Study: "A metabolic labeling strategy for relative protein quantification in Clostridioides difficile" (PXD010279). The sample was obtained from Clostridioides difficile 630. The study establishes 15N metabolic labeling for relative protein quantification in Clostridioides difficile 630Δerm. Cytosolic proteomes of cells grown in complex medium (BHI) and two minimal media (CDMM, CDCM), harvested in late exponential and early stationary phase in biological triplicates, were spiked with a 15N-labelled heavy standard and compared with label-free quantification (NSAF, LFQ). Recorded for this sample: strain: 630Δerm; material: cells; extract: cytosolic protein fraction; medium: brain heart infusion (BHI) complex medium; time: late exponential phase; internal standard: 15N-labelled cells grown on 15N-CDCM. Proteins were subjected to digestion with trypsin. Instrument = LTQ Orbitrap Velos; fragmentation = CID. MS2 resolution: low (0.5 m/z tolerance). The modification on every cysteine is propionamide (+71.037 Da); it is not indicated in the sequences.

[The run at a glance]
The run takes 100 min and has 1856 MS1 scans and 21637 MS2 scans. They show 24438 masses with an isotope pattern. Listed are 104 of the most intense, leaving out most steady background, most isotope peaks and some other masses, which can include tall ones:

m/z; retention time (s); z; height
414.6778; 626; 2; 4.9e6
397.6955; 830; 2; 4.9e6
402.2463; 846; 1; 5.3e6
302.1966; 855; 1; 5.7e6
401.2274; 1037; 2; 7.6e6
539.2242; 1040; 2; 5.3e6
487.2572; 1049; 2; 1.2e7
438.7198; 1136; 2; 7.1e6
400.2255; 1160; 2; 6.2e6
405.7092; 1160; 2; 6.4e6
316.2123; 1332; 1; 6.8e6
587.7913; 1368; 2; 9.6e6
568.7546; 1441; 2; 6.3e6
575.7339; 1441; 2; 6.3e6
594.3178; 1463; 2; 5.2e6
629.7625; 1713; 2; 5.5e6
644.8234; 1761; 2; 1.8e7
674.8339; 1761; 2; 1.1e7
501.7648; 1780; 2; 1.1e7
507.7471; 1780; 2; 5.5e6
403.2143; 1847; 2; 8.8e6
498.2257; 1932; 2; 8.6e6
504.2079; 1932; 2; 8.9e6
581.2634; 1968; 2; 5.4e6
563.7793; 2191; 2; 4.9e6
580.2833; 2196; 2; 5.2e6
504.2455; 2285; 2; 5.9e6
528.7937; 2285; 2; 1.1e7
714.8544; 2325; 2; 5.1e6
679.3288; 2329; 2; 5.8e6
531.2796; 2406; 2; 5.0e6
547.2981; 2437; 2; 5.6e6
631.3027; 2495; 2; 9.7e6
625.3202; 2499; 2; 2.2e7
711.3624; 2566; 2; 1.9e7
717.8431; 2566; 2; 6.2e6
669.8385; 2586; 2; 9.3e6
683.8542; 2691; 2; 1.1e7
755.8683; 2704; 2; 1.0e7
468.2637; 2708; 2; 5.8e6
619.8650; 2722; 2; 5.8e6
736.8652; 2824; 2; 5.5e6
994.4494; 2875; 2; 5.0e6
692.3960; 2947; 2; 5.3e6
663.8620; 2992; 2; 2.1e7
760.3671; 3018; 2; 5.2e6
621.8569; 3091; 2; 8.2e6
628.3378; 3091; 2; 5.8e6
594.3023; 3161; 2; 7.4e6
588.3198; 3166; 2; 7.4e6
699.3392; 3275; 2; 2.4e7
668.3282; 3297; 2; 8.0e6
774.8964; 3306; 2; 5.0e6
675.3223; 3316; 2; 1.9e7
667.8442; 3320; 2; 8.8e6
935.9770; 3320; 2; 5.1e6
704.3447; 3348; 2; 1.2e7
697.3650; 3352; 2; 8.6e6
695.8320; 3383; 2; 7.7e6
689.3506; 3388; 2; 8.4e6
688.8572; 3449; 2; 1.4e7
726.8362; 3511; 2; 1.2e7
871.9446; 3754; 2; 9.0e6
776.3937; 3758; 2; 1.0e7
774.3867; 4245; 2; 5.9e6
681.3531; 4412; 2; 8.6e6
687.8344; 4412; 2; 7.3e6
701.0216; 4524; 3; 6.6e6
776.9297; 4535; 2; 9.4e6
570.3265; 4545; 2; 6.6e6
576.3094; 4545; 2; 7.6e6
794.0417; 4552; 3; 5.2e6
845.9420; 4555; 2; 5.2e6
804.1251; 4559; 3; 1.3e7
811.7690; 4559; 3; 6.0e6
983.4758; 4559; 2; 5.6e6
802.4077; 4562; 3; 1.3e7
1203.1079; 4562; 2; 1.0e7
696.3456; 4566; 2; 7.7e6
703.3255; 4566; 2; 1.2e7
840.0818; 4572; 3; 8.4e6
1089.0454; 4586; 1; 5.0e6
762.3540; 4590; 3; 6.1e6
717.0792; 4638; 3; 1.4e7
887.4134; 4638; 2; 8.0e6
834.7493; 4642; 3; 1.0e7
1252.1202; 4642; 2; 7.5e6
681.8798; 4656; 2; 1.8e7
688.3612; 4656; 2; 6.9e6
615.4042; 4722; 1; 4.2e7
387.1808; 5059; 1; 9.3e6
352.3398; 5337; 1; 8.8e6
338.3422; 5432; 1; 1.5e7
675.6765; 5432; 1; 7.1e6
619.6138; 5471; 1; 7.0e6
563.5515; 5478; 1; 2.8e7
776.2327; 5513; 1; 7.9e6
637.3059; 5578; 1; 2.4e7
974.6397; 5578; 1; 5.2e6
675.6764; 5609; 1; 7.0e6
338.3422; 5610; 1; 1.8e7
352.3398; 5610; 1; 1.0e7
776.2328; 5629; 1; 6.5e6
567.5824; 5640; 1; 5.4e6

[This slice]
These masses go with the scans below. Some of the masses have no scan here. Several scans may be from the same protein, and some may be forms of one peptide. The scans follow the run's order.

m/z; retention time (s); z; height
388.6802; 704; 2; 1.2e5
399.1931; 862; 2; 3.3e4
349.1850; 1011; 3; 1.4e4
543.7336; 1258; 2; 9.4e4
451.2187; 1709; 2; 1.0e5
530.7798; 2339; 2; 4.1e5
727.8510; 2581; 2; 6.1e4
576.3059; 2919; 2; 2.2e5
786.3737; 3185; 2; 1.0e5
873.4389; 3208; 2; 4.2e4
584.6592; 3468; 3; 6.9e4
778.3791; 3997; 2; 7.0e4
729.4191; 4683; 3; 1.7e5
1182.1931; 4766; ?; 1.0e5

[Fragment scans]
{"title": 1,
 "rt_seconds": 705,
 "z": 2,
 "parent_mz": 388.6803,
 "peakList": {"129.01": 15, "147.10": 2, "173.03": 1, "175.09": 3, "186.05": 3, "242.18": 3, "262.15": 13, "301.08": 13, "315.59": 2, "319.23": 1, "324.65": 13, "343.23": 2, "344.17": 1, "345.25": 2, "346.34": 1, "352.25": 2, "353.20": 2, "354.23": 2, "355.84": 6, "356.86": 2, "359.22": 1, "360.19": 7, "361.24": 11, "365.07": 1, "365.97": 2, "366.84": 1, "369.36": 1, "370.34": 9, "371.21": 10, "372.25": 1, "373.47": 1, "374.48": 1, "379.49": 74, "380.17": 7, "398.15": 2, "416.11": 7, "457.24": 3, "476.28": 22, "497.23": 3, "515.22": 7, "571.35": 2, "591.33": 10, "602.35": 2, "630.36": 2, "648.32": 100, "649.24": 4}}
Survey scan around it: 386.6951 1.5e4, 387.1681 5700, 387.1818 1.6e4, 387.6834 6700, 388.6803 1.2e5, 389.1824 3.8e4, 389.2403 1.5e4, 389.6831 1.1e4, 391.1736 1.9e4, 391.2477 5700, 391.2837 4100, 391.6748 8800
Explained peaks: 175.09 -> y1 +R, 262.15 -> y2 +S, 361.24 -> y3 +V, 476.28 -> y4 +D, 591.33 -> y5 +D, 648.32 -> y6 +G, 324.65 -> y6++, 360.19 -> y7++ +A, 129.01 -> b2 +GA, 186.05 -> b3 +G, 301.08 -> b4 +D, 416.11 -> b5 +D, 515.22 -> b6 +V, 398.15 -> b5-H2O, 497.23 -> b6-H2O, 379.49 -> precursor-H2O++, 649.24 -> y6 isotope
Best match: GAGDDVSR
Assignment confidence: near certain
Lower-ranked matches: none close
Protein: tRNA uridine 5-carboxymethylaminomethyl modification enzyme MnmG (mnmG, Q181S8)

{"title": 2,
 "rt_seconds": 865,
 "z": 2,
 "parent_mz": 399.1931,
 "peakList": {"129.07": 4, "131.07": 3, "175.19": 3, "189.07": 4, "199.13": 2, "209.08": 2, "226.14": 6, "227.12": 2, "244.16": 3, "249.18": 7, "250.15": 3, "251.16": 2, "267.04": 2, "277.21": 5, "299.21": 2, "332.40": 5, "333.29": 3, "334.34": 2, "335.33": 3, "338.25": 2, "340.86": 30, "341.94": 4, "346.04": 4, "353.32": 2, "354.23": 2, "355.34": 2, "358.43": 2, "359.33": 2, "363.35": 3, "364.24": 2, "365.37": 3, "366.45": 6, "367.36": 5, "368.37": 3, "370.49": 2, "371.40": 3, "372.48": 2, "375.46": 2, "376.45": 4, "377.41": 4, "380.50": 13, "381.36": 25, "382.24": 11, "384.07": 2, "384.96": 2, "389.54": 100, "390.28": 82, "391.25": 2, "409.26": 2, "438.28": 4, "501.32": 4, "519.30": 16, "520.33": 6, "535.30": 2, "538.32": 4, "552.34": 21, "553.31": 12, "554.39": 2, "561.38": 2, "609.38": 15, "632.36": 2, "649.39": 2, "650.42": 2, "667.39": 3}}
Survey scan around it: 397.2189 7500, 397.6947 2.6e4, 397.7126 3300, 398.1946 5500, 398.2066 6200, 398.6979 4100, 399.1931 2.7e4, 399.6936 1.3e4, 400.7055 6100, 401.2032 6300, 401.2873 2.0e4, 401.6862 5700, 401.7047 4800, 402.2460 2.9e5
Explained peaks: 175.19 -> y1 +R, 409.26 -> y3 +AY, 538.32 -> y4 +E, 609.38 -> y5 +A, 189.07 -> b2 +ST, 390.28 -> precursor-H2O++
Best match: STAEAYR
Assignment confidence: near certain
Lower-ranked matches: none close
Protein: Peptidase, M20D family (CD630_10860, Q18AU1)

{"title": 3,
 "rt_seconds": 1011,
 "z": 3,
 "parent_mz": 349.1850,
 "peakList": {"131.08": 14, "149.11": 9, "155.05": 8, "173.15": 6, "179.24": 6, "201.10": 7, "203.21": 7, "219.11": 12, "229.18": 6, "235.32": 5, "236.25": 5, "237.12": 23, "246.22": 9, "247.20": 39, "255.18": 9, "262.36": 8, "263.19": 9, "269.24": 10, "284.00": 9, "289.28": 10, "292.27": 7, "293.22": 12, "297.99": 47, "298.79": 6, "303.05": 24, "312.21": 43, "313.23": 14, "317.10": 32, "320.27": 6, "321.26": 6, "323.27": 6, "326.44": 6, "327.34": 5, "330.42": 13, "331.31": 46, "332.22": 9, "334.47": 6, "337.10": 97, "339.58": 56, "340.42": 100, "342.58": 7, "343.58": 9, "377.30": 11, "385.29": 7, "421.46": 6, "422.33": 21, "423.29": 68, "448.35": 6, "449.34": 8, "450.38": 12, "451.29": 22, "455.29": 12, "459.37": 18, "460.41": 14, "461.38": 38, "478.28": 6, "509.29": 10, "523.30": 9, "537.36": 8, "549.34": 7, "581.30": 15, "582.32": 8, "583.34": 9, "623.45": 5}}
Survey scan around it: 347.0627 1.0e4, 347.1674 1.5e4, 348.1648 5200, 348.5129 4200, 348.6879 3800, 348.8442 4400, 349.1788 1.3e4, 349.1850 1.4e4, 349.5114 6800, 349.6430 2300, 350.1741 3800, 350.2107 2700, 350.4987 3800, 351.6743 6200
Explained peaks: 377.30 -> y3 +VMK, 459.37 -> y7++, 292.27 -> b2 +KY, 450.38 -> b7++ or y7-H2O++
Best match: KYETFVMK
Assignment confidence: toss-up
Lower-ranked matches: none close
Protein: rRNA adenine N-6-methyltransferase (A0A346FUV5), if the peptide is right

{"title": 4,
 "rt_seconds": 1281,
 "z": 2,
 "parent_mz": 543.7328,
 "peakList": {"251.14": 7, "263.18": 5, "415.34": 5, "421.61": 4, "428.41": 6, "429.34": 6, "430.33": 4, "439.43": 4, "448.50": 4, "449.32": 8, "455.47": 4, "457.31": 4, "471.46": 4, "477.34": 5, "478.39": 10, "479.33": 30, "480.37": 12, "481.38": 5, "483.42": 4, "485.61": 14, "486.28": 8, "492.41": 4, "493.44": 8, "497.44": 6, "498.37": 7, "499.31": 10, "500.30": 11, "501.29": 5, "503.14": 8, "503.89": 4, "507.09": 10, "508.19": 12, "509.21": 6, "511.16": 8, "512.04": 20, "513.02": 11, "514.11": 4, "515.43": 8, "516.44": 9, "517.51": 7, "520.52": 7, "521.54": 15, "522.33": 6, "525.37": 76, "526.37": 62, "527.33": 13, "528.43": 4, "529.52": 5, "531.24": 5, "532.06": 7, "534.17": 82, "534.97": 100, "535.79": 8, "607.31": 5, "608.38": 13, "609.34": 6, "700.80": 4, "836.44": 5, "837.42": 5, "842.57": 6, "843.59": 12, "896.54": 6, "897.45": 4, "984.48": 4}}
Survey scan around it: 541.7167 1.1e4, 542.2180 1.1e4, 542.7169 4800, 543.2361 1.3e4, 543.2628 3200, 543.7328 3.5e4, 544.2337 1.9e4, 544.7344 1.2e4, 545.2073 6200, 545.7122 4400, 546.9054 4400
Explained peaks: none made
Best match: unassigned

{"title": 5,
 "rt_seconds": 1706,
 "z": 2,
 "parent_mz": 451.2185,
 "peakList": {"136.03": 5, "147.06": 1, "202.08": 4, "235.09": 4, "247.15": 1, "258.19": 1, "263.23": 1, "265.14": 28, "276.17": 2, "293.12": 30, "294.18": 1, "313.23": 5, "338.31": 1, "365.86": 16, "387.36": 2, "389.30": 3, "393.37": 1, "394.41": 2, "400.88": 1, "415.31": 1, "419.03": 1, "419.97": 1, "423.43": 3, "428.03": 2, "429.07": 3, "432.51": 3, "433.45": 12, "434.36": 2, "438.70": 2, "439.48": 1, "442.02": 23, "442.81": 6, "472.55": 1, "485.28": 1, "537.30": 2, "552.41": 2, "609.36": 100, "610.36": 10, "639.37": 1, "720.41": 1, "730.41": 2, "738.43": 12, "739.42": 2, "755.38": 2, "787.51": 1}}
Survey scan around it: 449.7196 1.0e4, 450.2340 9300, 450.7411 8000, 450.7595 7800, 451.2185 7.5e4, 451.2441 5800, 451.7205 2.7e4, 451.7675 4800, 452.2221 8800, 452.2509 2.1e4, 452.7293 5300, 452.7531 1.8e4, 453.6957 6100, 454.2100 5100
Explained peaks: 276.17 -> y2 +EK, 389.30 -> y3 +I, 609.36 -> y5 +GY, 738.43 -> y6 +E, 293.12 -> b2 +YE, 265.14 -> a2, 442.02 -> precursor-H2O++, 610.36 -> y5 isotope, 739.42 -> y6 isotope
Best match: YEGYIEK
Assignment confidence: near certain
Lower-ranked matches: none close
Protein: tRNA uridine 5-carboxymethylaminomethyl modification enzyme MnmG (mnmG, Q181S8)

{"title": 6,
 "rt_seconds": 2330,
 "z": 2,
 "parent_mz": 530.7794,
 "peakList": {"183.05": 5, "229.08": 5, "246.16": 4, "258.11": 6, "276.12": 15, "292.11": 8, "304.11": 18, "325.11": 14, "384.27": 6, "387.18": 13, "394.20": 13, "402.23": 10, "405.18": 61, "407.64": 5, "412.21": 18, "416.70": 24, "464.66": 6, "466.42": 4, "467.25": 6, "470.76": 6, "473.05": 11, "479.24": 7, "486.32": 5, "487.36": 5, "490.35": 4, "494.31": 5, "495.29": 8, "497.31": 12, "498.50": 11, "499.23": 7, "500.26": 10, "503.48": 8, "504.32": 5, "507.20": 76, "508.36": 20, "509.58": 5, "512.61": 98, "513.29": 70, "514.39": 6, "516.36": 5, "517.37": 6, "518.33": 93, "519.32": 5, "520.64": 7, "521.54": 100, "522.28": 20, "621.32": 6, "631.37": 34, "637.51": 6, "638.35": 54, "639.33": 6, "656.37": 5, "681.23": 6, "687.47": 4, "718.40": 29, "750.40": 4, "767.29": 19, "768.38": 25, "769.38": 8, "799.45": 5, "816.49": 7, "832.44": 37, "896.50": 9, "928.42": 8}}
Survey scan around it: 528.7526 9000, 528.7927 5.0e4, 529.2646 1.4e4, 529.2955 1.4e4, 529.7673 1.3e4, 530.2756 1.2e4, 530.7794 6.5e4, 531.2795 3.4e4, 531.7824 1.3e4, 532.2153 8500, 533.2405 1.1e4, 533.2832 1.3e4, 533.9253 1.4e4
Explained peaks: 276.12 -> y2 +EK, 405.18 -> y3 +E, 518.33 -> y4 +L, 631.37 -> y5 +L, 718.40 -> y6 +S, 832.44 -> y7 +N, 416.70 -> y7++, 229.08 -> b2 +EV, 656.37 -> b6, 258.11 -> y2-H2O, 387.18 -> y3-H2O, 500.26 -> y4-H2O, 325.11 -> b3-H2O, 412.21 -> b4-H2O, 638.35 -> b6-H2O, 767.29 -> b7-H2O, 768.38 -> b7-NH3, 896.50 -> b8-H2O, 402.23 -> a4, 521.54 -> precursor-H2O++, 519.32 -> y4 isotope, 769.38 -> b7-NH3 isotope
Best match: EVNSLLEEK
Assignment confidence: near certain
Lower-ranked matches: none close
Protein: tRNA uridine 5-carboxymethylaminomethyl modification enzyme MnmG (mnmG, Q181S8)

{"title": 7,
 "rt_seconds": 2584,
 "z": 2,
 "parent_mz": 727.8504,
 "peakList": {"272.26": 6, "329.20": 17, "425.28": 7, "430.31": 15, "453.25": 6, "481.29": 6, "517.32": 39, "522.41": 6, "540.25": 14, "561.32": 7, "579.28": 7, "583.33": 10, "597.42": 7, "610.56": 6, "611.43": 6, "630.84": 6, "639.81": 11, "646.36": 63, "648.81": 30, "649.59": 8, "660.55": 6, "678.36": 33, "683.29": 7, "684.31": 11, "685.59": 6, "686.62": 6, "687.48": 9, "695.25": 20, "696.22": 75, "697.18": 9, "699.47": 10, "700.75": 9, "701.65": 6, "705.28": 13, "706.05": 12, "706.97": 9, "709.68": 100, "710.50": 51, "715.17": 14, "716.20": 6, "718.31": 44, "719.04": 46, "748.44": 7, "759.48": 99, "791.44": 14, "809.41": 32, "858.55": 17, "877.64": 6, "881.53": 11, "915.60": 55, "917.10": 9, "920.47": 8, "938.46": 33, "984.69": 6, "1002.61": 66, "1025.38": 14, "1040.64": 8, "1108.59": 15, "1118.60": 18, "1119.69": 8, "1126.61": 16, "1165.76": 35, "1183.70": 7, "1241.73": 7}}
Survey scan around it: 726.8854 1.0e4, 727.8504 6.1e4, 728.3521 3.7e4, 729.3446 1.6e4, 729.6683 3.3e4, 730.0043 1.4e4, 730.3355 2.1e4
Explained peaks: 272.26 -> y2 +PR, 329.20 -> y3 +G, 430.31 -> y4 +T, 517.32 -> y5 +S, 646.36 -> y6 +E, 759.48 -> y7 +I, 858.55 -> y8 +V, 915.60 -> y9 +G, 1002.61 -> y10 +S, 1165.76 -> y11 +Y, 583.33 -> y11++, 648.81 -> y12++ +M, 684.31 -> y13++ +A, 453.25 -> b4, 540.25 -> b5 +S, 597.42 -> b6 +G, 696.22 -> b7 +V, 809.41 -> b8 +I, 938.46 -> b9 +E, 1025.38 -> b10 +S, 1126.61 -> b11 +T, 1183.70 -> b12 +G, 984.69 -> y10-H2O, 579.28 -> b6-H2O, 678.36 -> b7-H2O, 791.44 -> b8-H2O, 920.47 -> b9-H2O, 1108.59 -> b11-H2O, 425.28 -> a4, 719.04 -> precursor-H2O++, 697.18 -> b7 isotope
Best match: SAMYSGVIESTGPR
Assignment confidence: near certain
Lower-ranked matches: none close
Protein: tRNA uridine 5-carboxymethylaminomethyl modification enzyme MnmG (mnmG, Q181S8)

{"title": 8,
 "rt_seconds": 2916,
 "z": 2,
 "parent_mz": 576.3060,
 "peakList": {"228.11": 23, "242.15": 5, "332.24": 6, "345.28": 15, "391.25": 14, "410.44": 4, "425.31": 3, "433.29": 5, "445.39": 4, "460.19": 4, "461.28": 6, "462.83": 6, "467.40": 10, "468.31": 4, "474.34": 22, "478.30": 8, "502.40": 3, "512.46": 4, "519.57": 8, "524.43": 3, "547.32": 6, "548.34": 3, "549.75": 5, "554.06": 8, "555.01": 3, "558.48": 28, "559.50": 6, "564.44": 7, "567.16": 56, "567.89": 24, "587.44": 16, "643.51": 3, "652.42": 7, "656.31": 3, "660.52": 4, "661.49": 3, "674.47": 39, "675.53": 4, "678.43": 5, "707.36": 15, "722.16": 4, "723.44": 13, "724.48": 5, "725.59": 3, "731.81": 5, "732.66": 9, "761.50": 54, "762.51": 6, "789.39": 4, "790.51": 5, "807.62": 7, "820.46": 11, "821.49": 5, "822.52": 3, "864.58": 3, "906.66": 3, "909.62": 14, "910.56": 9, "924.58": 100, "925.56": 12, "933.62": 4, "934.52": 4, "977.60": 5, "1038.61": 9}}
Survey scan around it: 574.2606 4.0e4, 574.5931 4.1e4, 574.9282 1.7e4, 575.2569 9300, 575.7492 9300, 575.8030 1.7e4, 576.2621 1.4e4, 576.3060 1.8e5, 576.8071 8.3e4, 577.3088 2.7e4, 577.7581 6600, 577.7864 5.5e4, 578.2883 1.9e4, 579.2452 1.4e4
Explained peaks: 345.28 -> y3 +GLR, 474.34 -> y4 +E, 587.44 -> y5 +I, 674.47 -> y6 +S, 761.50 -> y7 +S, 924.58 -> y8 +Y, 462.83 -> y8++, 1038.61 -> y9 +N, 228.11 -> b2 +IN, 391.25 -> b3 +Y, 478.30 -> b4 +S, 678.43 -> b6 +SI, 864.58 -> b8 +EG, 977.60 -> b9 +L, 461.28 -> b4-NH3, 547.32 -> b5-H2O, 789.39 -> b7-H2O, 790.51 -> b7-NH3, 567.16 -> precursor-H2O++, 675.53 -> y6 isotope, 762.51 -> y7 isotope, 925.56 -> y8 isotope
Best match: INYSSIEGLR
Assignment confidence: near certain
Lower-ranked matches: none close
Protein: tRNA uridine 5-carboxymethylaminomethyl modification enzyme MnmG (mnmG, Q181S8)

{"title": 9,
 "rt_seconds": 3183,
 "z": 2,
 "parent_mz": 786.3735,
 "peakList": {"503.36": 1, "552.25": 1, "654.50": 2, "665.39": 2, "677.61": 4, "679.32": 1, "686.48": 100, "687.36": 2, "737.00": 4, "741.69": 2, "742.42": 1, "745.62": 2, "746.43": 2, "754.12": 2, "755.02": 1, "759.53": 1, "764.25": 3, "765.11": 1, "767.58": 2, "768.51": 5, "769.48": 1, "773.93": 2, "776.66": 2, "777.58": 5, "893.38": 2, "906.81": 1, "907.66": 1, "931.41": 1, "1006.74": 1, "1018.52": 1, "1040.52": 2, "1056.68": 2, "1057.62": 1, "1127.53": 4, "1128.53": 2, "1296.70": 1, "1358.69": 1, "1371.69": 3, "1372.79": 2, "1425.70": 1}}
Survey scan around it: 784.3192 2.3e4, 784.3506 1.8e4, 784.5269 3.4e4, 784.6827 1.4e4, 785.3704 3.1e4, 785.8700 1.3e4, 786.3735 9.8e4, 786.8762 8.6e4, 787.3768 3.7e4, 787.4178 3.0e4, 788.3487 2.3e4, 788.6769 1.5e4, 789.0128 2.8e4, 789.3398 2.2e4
Explained peaks: 503.36 -> y4, 893.38 -> y7 +M[Oxidation]NE, 1040.52 -> y8 +F, 1127.53 -> y9 +S, 1371.69 -> y11 +PF, 686.48 -> y11++, 737.00 -> y12++ +T, 1425.70 -> b12, 777.58 -> precursor-H2O++, 1128.53 -> y9 isotope, 1372.79 -> y11 isotope
Best match: VTPFSFM[Oxidation]NENIEK
Assignment confidence: near certain
Lower-ranked matches: none close
Protein: tRNA uridine 5-carboxymethylaminomethyl modification enzyme MnmG (mnmG, Q181S8)

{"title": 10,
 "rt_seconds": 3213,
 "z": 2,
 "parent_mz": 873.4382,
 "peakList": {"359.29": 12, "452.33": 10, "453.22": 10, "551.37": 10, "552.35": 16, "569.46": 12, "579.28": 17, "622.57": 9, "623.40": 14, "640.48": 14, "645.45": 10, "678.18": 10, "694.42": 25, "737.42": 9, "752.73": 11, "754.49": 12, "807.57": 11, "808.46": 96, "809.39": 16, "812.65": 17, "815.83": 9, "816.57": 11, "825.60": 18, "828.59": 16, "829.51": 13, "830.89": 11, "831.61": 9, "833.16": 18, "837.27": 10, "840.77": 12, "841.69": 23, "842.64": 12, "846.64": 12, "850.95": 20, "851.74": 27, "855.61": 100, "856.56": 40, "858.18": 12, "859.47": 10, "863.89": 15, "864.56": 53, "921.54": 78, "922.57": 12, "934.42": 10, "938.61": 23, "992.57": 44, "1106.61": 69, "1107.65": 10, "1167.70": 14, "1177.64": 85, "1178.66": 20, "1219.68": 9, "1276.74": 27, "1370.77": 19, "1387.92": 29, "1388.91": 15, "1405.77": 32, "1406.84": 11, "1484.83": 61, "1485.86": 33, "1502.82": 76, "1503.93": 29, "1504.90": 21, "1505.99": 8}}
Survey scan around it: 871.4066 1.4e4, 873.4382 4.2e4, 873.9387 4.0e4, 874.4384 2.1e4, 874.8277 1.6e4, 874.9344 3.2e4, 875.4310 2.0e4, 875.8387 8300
Explained peaks: 359.29 -> y3 +DPK, 579.28 -> y5 +GY, 694.42 -> y6 +D, 808.46 -> y7 +N, 921.54 -> y8 +L, 992.57 -> y9 +A, 1106.61 -> y10 +N, 1177.64 -> y11 +A, 1276.74 -> y12 +V, 1405.77 -> y13 +E, 569.46 -> b5, 640.48 -> b6 +A, 754.49 -> b7 +N, 825.60 -> b8 +A, 938.61 -> b9 +L, 1167.70 -> b11 +ND, 1387.92 -> b13 +GY, 1502.82 -> b14 +D, 452.33 -> b4-H2O, 551.37 -> b5-H2O, 552.35 -> b5-NH3, 623.40 -> b6-NH3, 737.42 -> b7-NH3, 807.57 -> b8-H2O, 1370.77 -> b13-NH3, 1484.83 -> b14-H2O, 864.56 -> precursor-H2O++, 809.39 -> y7 isotope, 922.57 -> y8 isotope, 1107.65 -> y10 isotope, 1178.66 -> y11 isotope, 1388.91 -> b13 isotope, 1406.84 -> y13 isotope, 1485.86 -> b14-H2O isotope, 1503.93 -> b14 isotope
Best match: QIVEVANALNDGYDPK
Assignment confidence: near certain
Lower-ranked matches: none close
Protein: Iron-sulfur protein (CD630_09980, Q18AK0)

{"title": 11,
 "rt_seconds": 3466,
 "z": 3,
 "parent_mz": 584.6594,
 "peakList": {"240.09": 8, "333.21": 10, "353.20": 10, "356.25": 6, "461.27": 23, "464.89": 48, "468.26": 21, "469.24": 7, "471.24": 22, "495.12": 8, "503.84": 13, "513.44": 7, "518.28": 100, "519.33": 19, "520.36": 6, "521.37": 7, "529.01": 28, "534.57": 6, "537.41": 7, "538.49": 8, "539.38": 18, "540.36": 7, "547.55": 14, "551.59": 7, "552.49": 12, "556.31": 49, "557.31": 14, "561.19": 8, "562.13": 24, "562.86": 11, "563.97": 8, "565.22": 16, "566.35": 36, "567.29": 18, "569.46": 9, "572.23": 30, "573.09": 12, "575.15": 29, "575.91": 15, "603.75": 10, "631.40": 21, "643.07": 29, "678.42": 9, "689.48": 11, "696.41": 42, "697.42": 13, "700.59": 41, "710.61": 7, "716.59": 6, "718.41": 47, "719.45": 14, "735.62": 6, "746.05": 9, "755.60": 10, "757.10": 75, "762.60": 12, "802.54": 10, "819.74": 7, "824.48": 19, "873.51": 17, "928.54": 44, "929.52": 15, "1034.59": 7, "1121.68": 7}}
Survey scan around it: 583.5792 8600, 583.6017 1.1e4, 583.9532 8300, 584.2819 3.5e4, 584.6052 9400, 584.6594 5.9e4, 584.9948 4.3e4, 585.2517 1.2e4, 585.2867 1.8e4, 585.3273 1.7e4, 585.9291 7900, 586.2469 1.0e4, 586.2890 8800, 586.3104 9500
Explained peaks: 333.21 -> y3 +ASR, 461.27 -> y4 +Q, 518.28 -> y5 +G, 631.40 -> y6 +I, 718.41 -> y7 +S, 928.54 -> y9 +PI, 464.89 -> y9++, 529.01 -> y10++ +K, 643.07 -> y12++ +DI, 700.59 -> y13++ +D, 757.10 -> y14++ +L, 240.09 -> b2 +[Gln->pyro-Glu]-QK, 353.20 -> b3 +L, 468.26 -> b4 +D, 696.41 -> b6 +DI, 824.48 -> b7 +K, 1034.59 -> b9 +PI, 1121.68 -> b10 +S, 561.19 -> b10++, 710.61 -> b13++ +IGQ, 746.05 -> b14++ +A, 565.22 -> b5-H2O, 678.42 -> b6-H2O, 552.49 -> b10-H2O++, 469.24 -> b4 isotope, 519.33 -> y5 isotope, 697.42 -> b6 isotope, 719.45 -> y7 isotope, 929.52 -> y9 isotope
Best match: [Gln->pyro-Glu]-QKLDDIKPISIGQASR
Assignment confidence: near certain
Lower-ranked matches: none close
Protein: tRNA uridine 5-carboxymethylaminomethyl modification enzyme MnmG (mnmG, Q181S8)

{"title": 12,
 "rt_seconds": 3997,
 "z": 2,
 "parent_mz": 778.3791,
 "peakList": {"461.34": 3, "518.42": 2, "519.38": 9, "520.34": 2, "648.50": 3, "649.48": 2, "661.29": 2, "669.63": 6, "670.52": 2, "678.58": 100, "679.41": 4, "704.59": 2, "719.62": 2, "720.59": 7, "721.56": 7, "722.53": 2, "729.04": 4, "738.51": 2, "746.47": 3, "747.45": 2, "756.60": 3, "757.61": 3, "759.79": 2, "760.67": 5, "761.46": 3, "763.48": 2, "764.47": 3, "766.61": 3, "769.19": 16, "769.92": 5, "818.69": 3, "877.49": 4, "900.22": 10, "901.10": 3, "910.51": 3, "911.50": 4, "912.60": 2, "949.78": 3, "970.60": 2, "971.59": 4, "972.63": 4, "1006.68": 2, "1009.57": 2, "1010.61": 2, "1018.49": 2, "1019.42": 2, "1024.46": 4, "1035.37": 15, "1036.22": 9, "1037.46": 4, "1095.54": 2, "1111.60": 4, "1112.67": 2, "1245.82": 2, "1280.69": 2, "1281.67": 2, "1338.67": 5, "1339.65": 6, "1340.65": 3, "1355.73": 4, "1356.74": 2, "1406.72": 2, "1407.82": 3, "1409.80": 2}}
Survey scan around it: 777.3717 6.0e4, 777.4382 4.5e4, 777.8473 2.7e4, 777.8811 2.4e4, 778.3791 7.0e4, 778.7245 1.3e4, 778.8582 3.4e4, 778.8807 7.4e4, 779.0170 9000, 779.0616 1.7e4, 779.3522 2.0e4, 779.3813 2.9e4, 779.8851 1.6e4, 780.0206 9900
Against scan 9, this peptide measures about 15.99 Da lighter. Shifted by that mass, divided by the ion's charge: scan 9's y7 to 877.49, y8 to 1024.46, y9 to 1111.60, y11 to 1355.73, y11++ to 678.58.
Explained peaks: 746.47 -> y6, 877.49 -> y7 +M, 1024.46 -> y8 +F, 1111.60 -> y9 +S, 1355.73 -> y11 +PF, 678.58 -> y11++, 729.04 -> y12++ +T, 679.41 -> b6, 1280.69 -> b11, 1338.67 -> y11-NH3, 769.19 -> precursor-H2O++, 1112.67 -> y9 isotope, 1281.67 -> b11 isotope, 1356.74 -> y11 isotope
Best match: VTPFSFMNENIEK
Assignment confidence: near certain
Lower-ranked matches: none close
Protein: tRNA uridine 5-carboxymethylaminomethyl modification enzyme MnmG (mnmG, Q181S8)

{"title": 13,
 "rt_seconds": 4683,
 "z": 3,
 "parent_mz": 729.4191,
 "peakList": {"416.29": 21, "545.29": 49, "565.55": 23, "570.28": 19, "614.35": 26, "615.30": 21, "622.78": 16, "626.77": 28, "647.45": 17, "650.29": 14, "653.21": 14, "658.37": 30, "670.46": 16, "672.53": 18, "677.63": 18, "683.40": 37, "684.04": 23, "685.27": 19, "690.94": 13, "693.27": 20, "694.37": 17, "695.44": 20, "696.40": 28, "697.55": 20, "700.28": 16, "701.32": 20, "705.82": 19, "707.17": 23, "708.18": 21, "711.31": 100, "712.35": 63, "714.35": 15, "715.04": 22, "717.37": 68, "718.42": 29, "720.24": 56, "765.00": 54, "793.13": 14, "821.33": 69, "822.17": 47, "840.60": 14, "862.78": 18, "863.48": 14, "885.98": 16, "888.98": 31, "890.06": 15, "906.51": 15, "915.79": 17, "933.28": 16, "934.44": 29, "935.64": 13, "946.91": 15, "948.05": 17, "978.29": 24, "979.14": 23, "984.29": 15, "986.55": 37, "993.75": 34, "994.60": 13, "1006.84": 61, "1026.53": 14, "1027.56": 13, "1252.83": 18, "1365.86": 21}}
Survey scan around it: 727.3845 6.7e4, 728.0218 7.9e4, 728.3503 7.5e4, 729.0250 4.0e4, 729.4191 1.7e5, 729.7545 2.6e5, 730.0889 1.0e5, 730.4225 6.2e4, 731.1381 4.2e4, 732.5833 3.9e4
Explained peaks: 416.29 -> y3 +QIR, 545.29 -> y4 +E, 658.37 -> y5 +L, 821.33 -> y6 +Y, 934.44 -> y7 +I, 915.79 -> y16++, 993.75 -> y18++ +GV, 840.60 -> b9, 1026.53 -> b11 +SV, 570.28 -> b12++ +L, 1252.83 -> b13 +L, 626.77 -> b13++, 1365.86 -> b14 +I, 683.40 -> b14++, 765.00 -> b15++ +Y, 885.98 -> b17++ +LE, 1006.84 -> b19++ +QI, 822.17 -> y6 isotope
Best match: ISGVSPADISVLLIYLEQIR
Assignment confidence: very likely
Lower-ranked matches: none close
Protein: tRNA uridine 5-carboxymethylaminomethyl modification enzyme MnmG (mnmG, Q181S8)

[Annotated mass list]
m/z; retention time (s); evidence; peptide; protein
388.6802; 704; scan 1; GAGDDVSR; mnmG
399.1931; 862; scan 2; STAEAYR; Peptidase, M20D family (Q18AU1)
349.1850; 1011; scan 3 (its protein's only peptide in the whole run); KYETFVMK (only a guess); rRNA adenine N-6-methyltransferase (A0A346FUV5), if the peptide is right (rests on one peptide)
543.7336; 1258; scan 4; unlabelled; -
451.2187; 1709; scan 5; YEGYIEK; mnmG
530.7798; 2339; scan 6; EVNSLLEEK; mnmG
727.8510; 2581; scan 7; SAMYSGVIESTGPR; mnmG
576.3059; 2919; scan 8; INYSSIEGLR; mnmG
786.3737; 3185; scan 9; VTPFSFM[Oxidation]NENIEK; mnmG
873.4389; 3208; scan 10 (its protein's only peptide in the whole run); QIVEVANALNDGYDPK; Iron-sulfur protein (Q18AK0) (rests on one peptide)
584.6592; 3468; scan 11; [Gln->pyro-Glu]-QKLDDIKPISIGQASR; mnmG
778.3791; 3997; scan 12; VTPFSFMNENIEK; mnmG
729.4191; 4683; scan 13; ISGVSPADISVLLIYLEQIR; mnmG
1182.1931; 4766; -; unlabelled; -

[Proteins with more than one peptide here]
- Scans 1, 5, 6, 7, 8, 9, 11, 12 and 13: 8 peptides of tRNA uridine 5-carboxymethylaminomethyl modification enzyme MnmG (mnmG, Q181S8). These scans cover residues 226-238, 263-276, 490-498, 529-536, 548-554, 574-583 and 588-623 of its 631 residues.